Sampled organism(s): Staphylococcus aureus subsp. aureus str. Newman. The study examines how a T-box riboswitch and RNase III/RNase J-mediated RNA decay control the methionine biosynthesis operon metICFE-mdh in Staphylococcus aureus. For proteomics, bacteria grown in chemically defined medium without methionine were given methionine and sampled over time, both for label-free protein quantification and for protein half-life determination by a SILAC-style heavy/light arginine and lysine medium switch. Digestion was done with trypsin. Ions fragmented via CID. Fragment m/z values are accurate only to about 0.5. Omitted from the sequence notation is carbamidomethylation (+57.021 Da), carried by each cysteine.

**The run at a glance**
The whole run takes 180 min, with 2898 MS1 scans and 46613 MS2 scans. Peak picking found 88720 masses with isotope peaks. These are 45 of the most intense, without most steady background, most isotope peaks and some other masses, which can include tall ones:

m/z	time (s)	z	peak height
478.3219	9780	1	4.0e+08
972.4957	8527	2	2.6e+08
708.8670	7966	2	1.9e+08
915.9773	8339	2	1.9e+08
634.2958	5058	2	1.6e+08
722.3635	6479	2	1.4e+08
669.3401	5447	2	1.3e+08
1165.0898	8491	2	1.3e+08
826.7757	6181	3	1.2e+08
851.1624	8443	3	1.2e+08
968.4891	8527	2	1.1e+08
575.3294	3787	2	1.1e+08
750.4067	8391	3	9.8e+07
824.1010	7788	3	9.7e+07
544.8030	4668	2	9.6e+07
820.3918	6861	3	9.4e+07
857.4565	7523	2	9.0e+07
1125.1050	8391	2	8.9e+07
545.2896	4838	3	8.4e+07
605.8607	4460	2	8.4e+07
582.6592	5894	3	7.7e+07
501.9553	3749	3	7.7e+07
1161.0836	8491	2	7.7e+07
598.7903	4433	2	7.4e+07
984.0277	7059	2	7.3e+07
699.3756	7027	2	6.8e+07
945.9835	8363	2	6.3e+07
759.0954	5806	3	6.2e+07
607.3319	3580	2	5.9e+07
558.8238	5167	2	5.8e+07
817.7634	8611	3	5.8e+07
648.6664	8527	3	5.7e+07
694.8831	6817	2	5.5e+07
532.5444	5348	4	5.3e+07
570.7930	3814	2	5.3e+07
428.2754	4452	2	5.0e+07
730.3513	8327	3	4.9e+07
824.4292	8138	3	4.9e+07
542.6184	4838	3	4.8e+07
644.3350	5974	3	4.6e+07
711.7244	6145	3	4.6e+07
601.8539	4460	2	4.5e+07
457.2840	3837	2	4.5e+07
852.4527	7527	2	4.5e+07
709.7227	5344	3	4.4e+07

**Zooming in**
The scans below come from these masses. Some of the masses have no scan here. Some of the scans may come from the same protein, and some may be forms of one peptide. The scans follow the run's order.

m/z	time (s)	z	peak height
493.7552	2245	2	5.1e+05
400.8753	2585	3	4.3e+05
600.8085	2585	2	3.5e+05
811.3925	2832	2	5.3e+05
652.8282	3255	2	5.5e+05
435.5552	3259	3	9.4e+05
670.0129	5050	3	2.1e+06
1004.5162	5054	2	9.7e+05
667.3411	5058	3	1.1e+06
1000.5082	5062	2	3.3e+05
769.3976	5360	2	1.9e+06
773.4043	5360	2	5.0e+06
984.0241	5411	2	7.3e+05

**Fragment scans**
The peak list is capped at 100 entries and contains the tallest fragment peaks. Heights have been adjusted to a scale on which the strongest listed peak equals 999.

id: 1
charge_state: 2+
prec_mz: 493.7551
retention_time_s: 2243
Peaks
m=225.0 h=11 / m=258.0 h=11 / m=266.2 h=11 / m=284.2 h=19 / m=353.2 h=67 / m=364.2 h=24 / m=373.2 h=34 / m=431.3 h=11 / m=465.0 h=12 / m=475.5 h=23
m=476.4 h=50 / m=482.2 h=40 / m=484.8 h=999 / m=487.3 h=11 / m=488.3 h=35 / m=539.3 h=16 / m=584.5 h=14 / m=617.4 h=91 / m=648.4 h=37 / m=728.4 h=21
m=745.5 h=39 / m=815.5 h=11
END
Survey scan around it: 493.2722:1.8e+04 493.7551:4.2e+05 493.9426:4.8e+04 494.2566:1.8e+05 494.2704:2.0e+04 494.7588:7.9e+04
Matches:
1. QLQEGFEK[Label:13C(6)15N(2)] - almost certain
Protein: D-alanine aminotransferase (dat, P63511)
What each peak is:
284.2  y2
431.3  y3
488.3  y4
617.4  y5
745.5  y6
373.2  y6(2+)
728.4  y6-NH3
364.2  y6-H2O(2+)
353.2  b3-NH3
482.2  b4-NH3
484.8  parent-H2O(2+)

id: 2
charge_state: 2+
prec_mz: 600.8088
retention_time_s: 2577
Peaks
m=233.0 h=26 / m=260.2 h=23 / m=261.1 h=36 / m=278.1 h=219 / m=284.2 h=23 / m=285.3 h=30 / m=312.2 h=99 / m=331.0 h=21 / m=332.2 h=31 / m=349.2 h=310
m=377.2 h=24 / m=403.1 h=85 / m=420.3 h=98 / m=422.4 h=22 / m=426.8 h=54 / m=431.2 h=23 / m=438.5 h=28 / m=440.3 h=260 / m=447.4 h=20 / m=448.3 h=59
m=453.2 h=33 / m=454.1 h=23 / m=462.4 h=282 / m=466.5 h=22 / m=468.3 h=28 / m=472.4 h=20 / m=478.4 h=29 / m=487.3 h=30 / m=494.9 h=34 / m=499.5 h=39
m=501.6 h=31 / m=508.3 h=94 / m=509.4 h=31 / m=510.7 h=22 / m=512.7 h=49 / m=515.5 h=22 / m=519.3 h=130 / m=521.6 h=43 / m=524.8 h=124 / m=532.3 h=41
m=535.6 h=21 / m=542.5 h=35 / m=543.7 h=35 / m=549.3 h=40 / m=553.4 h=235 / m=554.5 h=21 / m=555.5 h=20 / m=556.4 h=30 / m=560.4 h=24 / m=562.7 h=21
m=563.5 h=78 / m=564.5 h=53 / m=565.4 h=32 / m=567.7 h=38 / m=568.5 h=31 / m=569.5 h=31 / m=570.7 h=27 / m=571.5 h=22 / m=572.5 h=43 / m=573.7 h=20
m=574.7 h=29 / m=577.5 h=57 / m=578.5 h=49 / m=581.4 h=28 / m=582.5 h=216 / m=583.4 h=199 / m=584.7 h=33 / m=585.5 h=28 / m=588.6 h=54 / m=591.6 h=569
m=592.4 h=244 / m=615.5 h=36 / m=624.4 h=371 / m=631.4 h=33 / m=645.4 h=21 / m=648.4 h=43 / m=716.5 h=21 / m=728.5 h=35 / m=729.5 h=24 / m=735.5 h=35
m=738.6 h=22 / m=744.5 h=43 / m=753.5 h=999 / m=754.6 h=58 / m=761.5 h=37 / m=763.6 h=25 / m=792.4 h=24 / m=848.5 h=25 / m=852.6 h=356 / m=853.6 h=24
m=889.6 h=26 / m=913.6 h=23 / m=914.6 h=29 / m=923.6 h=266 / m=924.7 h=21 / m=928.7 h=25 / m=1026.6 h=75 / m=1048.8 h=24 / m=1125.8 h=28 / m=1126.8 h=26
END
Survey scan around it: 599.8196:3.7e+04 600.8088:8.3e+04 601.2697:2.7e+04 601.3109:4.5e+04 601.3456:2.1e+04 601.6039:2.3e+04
Matches:
1. YNAVEAIQHR - almost certain
Protein: D-alanine aminotransferase (dat, P63511)
What each peak is:
312.2  y2
440.3  y3
553.4  y4
624.4  y5
753.5  y6
852.6  y7
923.6  y8
462.4  y8(2+)
519.3  y9(2+)
278.1  b2
349.2  b3
448.3  b4
648.4  b6
761.5  b7
889.6  b8
1026.6  b9
735.5  y6-H2O
260.2  b2-H2O
261.1  b2-NH3
332.2  b3-NH3
631.4  b6-NH3
744.5  b7-NH3
420.3  a4
591.6  parent-H2O(2+)
554.5  y4 isotope
754.6  y6 isotope
853.6  y7 isotope
924.7  y8 isotope

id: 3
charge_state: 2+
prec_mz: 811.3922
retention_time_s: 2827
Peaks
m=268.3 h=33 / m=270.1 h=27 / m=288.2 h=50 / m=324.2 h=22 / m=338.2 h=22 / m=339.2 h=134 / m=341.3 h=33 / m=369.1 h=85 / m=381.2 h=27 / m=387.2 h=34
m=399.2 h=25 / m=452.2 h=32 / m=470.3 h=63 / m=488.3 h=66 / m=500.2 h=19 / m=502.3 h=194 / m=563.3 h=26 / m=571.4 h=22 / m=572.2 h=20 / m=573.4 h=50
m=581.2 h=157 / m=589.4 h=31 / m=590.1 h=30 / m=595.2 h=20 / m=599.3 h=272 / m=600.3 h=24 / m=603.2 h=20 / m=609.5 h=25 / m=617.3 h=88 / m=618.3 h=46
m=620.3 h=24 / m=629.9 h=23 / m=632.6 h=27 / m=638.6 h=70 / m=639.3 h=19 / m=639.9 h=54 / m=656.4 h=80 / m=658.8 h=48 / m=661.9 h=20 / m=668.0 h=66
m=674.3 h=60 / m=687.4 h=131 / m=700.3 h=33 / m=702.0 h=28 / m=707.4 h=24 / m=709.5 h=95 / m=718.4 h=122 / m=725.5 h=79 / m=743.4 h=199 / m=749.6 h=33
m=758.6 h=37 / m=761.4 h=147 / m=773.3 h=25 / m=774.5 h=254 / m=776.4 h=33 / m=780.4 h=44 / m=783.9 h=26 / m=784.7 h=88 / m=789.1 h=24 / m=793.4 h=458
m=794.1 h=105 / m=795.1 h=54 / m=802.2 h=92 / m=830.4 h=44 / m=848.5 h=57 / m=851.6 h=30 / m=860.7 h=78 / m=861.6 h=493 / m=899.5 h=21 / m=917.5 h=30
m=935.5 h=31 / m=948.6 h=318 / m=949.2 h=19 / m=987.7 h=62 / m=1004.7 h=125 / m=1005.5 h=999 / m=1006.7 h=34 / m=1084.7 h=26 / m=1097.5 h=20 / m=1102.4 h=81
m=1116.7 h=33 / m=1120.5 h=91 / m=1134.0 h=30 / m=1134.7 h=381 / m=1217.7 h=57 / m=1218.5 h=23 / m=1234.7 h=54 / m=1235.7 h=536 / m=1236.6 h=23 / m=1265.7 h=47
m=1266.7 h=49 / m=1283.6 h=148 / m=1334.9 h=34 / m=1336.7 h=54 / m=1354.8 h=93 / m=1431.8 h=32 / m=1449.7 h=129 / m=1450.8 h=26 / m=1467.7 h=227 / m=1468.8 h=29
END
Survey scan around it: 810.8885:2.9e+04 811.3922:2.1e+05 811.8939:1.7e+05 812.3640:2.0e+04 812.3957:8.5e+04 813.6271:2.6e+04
Matches:
1. GETVTEGSSSNAYAIK[Label:13C(6)15N(2)] - almost certain
Protein: D-alanine aminotransferase (dat, P63511)
What each peak is:
268.3  y2
339.2  y3
502.3  y4
573.4  y5
687.4  y6
774.5  y7
861.6  y8
948.6  y9
1005.5  y10
1134.7  y11
1235.7  y12
718.4  y14(2+)
288.2  b3
387.2  b4
488.3  b5
617.3  b6
674.3  b7
761.4  b8
848.5  b9
935.5  b10
1120.5  b12
1283.6  b13
1354.8  b14
1467.7  b15
1217.7  y12-H2O
709.5  y14-H2O(2+)
270.1  b3-H2O
369.1  b4-H2O
470.3  b5-H2O
599.3  b6-H2O
656.4  b7-H2O
743.4  b8-H2O
830.4  b9-H2O
917.5  b10-H2O
1102.4  b12-H2O
1336.7  b14-H2O
1449.7  b15-H2O
589.4  a6
802.2  parent-H2O(2+)
1006.7  y10 isotope
1236.6  y12 isotope
1468.8  b15 isotope

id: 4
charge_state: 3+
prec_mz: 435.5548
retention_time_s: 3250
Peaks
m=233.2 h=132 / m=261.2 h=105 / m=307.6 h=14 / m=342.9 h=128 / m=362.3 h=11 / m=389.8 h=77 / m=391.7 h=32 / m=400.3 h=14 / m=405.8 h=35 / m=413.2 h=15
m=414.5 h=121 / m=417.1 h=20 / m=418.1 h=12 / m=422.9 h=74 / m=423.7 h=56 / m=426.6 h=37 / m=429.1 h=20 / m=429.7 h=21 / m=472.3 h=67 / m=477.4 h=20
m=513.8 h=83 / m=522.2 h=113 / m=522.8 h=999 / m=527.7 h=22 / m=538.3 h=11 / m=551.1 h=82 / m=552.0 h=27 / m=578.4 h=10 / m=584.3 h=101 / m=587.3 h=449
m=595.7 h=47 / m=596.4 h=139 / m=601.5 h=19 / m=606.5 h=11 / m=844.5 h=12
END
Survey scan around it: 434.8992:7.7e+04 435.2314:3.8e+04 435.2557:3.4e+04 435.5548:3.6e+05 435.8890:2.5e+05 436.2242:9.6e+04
Matches:
1. LFTVTEHYER[Label:13C(6)15N(4)] - almost certain
Protein: D-alanine aminotransferase (dat, P63511)
What each peak is:
477.4  y3
422.9  y6(2+)
472.3  y7(2+)
522.8  y8(2+)
596.4  y9(2+)
261.2  b2
513.8  y8-H2O(2+)
587.3  y9-H2O(2+)
405.8  b7-H2O(2+)
233.2  a2
414.5  b7(2+) or y6-NH3(2+)
429.7  parent-H2O(3+)

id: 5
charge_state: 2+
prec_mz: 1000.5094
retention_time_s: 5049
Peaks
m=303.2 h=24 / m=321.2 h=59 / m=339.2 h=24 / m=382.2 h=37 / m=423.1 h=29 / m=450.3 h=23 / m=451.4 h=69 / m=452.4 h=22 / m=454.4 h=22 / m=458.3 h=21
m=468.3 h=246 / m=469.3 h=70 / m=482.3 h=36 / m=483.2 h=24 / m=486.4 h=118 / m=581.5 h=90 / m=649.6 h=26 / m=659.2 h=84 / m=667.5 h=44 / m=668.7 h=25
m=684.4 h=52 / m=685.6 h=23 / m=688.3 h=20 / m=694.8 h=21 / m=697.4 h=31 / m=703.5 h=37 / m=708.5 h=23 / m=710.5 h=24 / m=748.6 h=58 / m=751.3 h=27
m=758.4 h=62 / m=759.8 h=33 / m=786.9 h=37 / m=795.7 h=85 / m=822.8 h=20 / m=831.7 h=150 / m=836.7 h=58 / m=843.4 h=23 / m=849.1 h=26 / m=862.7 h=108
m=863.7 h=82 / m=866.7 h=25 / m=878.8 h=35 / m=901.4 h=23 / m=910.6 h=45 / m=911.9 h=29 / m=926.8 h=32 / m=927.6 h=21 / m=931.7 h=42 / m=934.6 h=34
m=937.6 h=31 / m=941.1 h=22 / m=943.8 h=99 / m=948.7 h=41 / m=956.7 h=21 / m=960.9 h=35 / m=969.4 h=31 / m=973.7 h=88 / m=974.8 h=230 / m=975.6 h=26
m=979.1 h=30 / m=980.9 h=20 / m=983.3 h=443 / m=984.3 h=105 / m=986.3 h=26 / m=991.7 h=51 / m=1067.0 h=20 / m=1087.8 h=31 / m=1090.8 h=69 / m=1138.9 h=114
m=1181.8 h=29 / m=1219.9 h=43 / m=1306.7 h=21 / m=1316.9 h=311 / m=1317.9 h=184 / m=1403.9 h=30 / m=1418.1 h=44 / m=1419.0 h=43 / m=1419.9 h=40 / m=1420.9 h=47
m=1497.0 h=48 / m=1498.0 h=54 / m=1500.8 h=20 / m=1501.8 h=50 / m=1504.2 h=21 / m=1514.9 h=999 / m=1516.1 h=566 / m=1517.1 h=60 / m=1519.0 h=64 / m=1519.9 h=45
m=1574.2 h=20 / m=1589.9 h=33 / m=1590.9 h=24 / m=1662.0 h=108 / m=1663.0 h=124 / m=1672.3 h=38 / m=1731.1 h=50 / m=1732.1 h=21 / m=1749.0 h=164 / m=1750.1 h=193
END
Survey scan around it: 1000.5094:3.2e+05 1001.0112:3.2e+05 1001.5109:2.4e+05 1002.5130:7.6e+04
Matches:
1. NHSFPTPEVEPAIVAYTK - almost certain
Protein: D-alanine aminotransferase (dat, P63511)
What each peak is:
482.3  y4
581.5  y5
862.7  y8
1090.8  y10
1219.9  y11
1316.9  y12
659.2  y12(2+)
1514.9  y14
1662.0  y15
831.7  y15(2+)
1749.0  y16
943.8  y17(2+)
339.2  b3
486.4  b4
684.4  b6
910.6  b8
1306.7  b12
1419.9  b13
1519.0  b14
1589.9  b15
795.7  b15(2+)
748.6  y7-NH3
973.7  y9-H2O
1497.0  y14-H2O
1498.0  y14-NH3
1731.1  y16-H2O
321.2  b3-H2O
468.3  b4-H2O
667.5  b6-NH3
1500.8  b14-H2O
1501.8  b14-NH3
458.3  a4
1317.9  y12 isotope
1516.1  y14 isotope
1519.9  b14 isotope
1590.9  b15 isotope
1663.0  y15 isotope
1750.1  y16 isotope

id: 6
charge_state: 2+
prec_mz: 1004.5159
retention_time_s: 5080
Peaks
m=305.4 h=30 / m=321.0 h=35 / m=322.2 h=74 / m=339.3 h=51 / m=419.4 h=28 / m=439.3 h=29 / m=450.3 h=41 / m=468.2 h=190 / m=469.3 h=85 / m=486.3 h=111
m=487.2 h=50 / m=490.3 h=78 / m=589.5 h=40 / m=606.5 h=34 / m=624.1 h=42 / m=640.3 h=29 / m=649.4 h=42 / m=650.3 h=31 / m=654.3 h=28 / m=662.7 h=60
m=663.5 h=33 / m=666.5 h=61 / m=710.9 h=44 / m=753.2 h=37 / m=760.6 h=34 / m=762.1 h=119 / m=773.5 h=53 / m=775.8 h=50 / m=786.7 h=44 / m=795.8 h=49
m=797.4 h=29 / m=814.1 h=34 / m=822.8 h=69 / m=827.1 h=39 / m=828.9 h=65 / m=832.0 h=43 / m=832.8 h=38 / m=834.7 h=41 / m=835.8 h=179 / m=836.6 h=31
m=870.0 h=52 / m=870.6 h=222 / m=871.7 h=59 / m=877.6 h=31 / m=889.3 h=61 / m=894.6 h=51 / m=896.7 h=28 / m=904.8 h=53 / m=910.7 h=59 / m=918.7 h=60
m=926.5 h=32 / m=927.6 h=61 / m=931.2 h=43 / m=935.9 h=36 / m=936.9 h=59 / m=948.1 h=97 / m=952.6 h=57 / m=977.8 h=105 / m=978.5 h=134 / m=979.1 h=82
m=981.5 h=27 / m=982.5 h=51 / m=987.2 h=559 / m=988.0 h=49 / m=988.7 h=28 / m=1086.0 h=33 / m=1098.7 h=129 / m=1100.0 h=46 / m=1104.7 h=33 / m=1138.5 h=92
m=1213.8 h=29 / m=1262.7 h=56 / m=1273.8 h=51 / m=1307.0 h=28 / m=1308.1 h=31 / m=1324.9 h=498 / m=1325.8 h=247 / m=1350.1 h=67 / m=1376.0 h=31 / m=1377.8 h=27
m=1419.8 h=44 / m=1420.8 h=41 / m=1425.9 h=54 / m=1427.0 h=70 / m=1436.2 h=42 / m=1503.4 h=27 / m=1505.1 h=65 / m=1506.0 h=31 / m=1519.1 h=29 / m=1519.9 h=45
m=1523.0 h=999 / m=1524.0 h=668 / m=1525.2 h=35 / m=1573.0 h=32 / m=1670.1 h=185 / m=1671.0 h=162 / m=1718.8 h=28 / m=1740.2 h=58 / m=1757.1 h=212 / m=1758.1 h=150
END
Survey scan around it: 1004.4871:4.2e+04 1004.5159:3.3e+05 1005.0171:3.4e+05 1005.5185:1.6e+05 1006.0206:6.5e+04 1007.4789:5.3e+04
Compared with scan 5, this peptide measures about 8.01 Da heavier. Shared peaks include scan 5's b3, b4 and b13. Moved by the same mass: scan 5's y4 to 490.3, y5 to 589.5, y8 to 870.6, y10 to 1098.7, y12 to 1324.9.
Matches:
1. NHSFPTPEVEPAIVAYTK[Label:13C(6)15N(2)] - almost certain
Protein: D-alanine aminotransferase (dat, P63511)
What each peak is:
419.4  y3
490.3  y4
589.5  y5
773.5  y7
870.6  y8
1098.7  y10
1324.9  y12
1425.9  y13
1523.0  y14
762.1  y14(2+)
1670.1  y15
835.8  y15(2+)
1757.1  y16
339.3  b3
486.3  b4
1138.5  b10
1419.8  b13
322.2  b3-NH3
468.2  b4-H2O
666.5  b6-H2O
1573.0  b15-NH3
871.7  y8 isotope
1325.8  y12 isotope
1420.8  b13 isotope
1524.0  y14 isotope
1671.0  y15 isotope
1758.1  y16 isotope

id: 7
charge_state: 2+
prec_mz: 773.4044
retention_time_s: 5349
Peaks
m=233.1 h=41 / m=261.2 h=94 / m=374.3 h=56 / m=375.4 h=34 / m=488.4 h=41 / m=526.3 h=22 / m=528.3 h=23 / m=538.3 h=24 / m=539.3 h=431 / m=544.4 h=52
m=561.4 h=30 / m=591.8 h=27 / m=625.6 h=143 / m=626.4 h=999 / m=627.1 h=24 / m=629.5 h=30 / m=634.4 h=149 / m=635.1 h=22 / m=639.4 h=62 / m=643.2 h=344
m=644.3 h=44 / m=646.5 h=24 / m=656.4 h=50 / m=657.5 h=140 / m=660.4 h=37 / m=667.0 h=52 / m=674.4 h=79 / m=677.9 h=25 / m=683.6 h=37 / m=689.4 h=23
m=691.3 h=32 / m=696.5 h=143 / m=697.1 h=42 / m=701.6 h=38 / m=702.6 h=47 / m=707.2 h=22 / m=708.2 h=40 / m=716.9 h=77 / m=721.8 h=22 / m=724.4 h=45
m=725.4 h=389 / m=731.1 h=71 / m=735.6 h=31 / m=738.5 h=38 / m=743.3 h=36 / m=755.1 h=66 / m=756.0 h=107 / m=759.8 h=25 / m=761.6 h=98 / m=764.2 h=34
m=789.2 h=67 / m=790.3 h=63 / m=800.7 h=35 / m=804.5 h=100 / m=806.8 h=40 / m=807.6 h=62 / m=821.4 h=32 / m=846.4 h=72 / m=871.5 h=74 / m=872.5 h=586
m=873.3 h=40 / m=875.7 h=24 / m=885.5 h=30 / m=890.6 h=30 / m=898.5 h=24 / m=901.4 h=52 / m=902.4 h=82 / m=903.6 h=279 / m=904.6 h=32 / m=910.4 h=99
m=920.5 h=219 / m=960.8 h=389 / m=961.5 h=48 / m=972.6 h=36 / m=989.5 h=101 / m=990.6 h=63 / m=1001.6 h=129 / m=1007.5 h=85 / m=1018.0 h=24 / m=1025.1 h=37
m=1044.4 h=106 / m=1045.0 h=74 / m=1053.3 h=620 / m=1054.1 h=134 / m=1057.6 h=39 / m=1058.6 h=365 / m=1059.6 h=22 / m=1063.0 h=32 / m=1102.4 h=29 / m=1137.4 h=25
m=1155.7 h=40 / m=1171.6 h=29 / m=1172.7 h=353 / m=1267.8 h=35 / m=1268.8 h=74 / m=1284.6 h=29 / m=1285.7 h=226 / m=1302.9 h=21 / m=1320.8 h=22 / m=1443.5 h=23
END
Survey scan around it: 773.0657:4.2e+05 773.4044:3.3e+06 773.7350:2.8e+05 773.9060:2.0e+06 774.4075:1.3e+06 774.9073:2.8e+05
Matches:
1. IFLNGEFVSPSEAK[Label:13C(6)15N(2)] - almost certain
Protein: D-alanine aminotransferase (dat, P63511)
What each peak is:
539.3  y5
626.4  y6
725.4  y7
872.5  y8
1001.6  y9
1058.6  y10
1172.7  y11
1285.7  y12
643.2  y12(2+)
261.2  b2
374.3  b3
488.4  b4
674.4  b6
821.4  b7
920.5  b8
1007.5  b9
1320.8  b12
1267.8  y12-H2O
1268.8  y12-NH3
634.4  y12-H2O(2+)
528.3  b5-NH3
656.4  b6-H2O
657.5  b6-NH3
804.5  b7-NH3
902.4  b8-H2O
903.6  b8-NH3
989.5  b9-H2O
233.1  a2
873.3  y8 isotope
904.6  b8-NH3 isotope
1059.6  y10 isotope

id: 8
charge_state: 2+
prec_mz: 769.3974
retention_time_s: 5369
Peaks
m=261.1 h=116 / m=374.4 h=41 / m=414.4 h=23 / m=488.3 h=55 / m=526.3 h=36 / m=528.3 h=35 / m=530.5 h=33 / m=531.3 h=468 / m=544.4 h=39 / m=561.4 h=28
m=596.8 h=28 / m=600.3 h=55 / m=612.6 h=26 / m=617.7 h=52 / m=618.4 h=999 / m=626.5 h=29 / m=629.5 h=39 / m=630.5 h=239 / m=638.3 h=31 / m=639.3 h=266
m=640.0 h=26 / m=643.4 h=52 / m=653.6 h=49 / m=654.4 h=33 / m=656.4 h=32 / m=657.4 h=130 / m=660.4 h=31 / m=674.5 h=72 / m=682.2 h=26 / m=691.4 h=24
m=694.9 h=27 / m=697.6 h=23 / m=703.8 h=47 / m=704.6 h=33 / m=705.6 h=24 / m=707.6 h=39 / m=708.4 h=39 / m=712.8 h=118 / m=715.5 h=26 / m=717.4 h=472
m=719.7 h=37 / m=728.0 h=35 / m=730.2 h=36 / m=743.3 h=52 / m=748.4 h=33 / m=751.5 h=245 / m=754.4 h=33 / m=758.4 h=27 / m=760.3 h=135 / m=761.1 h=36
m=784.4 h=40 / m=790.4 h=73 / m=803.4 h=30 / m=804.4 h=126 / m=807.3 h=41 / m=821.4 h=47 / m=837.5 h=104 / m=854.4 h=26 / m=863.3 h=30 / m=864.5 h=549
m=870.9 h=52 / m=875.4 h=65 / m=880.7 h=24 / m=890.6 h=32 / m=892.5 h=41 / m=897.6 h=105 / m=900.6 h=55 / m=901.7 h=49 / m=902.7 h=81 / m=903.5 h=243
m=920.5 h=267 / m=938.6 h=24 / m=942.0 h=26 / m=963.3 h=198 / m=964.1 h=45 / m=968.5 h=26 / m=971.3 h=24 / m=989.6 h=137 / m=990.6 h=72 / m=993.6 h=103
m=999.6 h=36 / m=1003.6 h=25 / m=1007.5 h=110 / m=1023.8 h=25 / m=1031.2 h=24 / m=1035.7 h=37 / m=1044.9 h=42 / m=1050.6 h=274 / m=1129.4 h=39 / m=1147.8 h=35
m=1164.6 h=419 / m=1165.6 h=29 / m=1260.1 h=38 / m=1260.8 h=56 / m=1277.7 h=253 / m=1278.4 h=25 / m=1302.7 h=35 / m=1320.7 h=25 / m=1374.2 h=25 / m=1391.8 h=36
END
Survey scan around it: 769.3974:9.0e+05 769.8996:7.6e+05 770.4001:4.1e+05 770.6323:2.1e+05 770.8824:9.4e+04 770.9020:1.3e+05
Against scan 7, the neutral mass is about 8.01 Da lighter. Recurring here: scan 7's b2, b3, b4, b6, b7, b8, b9 and b12. Shifted by that mass: that scan's y5 to 531.3, y6 to 618.4, y7 to 717.4, y8 to 864.5, y9 to 993.6.
Matches:
1. IFLNGEFVSPSEAK - almost certain
Protein: D-alanine aminotransferase (dat, P63511)
What each peak is:
531.3  y5
618.4  y6
717.4  y7
864.5  y8
993.6  y9
1050.6  y10
1164.6  y11
1277.7  y12
639.3  y12(2+)
712.8  y13(2+)
261.1  b2
374.4  b3
488.3  b4
674.5  b6
821.4  b7
920.5  b8
1007.5  b9
1320.7  b12
1391.8  b13
600.3  y6-H2O
630.5  y12-H2O(2+)
528.3  b5-NH3
656.4  b6-H2O
657.4  b6-NH3
803.4  b7-H2O
804.4  b7-NH3
903.5  b8-NH3
989.6  b9-H2O
1302.7  b12-H2O
892.5  a8
760.3  parent-H2O(2+)
1165.6  y11 isotope

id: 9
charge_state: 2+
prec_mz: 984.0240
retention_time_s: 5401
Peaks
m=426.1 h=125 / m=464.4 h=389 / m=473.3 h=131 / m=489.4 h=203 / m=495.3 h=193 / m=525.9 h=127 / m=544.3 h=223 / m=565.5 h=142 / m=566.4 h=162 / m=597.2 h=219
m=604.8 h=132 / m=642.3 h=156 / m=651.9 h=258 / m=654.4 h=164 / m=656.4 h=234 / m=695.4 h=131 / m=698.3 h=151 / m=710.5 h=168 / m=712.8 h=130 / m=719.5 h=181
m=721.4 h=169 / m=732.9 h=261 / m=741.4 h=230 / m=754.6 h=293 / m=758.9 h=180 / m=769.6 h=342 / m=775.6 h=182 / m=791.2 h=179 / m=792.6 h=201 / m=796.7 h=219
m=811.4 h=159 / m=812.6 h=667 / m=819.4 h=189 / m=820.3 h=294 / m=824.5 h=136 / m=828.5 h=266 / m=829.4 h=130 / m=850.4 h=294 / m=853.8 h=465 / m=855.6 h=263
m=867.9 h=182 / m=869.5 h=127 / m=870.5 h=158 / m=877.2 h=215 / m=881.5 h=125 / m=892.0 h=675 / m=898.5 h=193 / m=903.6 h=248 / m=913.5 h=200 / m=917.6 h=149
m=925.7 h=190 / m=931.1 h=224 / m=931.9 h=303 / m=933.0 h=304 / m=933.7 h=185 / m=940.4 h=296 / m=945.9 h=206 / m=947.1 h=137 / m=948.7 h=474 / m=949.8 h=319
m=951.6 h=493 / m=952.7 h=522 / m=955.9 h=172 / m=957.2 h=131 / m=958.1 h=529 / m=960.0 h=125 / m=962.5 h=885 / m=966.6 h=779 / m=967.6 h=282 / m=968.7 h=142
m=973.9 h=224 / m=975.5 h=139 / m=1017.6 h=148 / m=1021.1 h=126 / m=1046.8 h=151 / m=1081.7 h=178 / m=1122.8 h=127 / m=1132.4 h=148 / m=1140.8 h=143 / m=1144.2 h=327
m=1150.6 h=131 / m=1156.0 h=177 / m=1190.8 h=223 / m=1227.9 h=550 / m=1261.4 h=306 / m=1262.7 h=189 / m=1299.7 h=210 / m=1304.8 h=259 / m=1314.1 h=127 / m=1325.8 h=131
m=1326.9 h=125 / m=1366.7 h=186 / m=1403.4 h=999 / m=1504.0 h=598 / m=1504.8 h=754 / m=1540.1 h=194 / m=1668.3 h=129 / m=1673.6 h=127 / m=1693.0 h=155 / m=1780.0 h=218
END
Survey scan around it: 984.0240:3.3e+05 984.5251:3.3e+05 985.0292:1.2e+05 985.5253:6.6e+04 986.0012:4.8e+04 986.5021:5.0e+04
Matches:
1. NADEVIVSSTSAEVTPVIK[Label:13C(6)15N(2)] - about even
Protein: D-alanine aminotransferase (dat, P63511), if the peptide is right
What each peak is:
464.4  y4
565.5  y5
951.6  y9
1325.8  y13
769.6  y15(2+)
642.3  b6
741.4  b7
828.5  b8
1504.0  b15
775.6  y7-H2O
811.4  b8-NH3
898.5  b9-NH3
829.4  b8 isotope
1326.9  y13 isotope

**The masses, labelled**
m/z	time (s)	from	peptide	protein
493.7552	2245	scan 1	QLQEGFEK[Label:13C(6)15N(2)]	dat
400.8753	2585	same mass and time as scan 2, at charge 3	YNAVEAIQHR	dat
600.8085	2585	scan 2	YNAVEAIQHR	dat
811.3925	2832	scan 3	GETVTEGSSSNAYAIK[Label:13C(6)15N(2)]	dat
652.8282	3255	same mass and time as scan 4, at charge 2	LFTVTEHYER[Label:13C(6)15N(4)]	dat
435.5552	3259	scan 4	LFTVTEHYER[Label:13C(6)15N(4)]	dat
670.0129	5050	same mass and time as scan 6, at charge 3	NHSFPTPEVEPAIVAYTK[Label:13C(6)15N(2)]	dat
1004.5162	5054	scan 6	NHSFPTPEVEPAIVAYTK[Label:13C(6)15N(2)]	dat
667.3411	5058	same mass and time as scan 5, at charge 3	NHSFPTPEVEPAIVAYTK	dat
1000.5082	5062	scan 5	NHSFPTPEVEPAIVAYTK	dat
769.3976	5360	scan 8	IFLNGEFVSPSEAK	dat
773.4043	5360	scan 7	IFLNGEFVSPSEAK[Label:13C(6)15N(2)]	dat
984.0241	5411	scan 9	NADEVIVSSTSAEVTPVIK[Label:13C(6)15N(2)] (only a guess)	dat, if the peptide is right

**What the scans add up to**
- Scans 1, 2, 3, 4, 5, 6, 7 and 8: 6 peptides of D-alanine aminotransferase (dat, P63511). These scans cover residues 4-17, 42-51, 100-117, 163-188 and 268-275 of its 282 residues. Scan 9 may belong here too.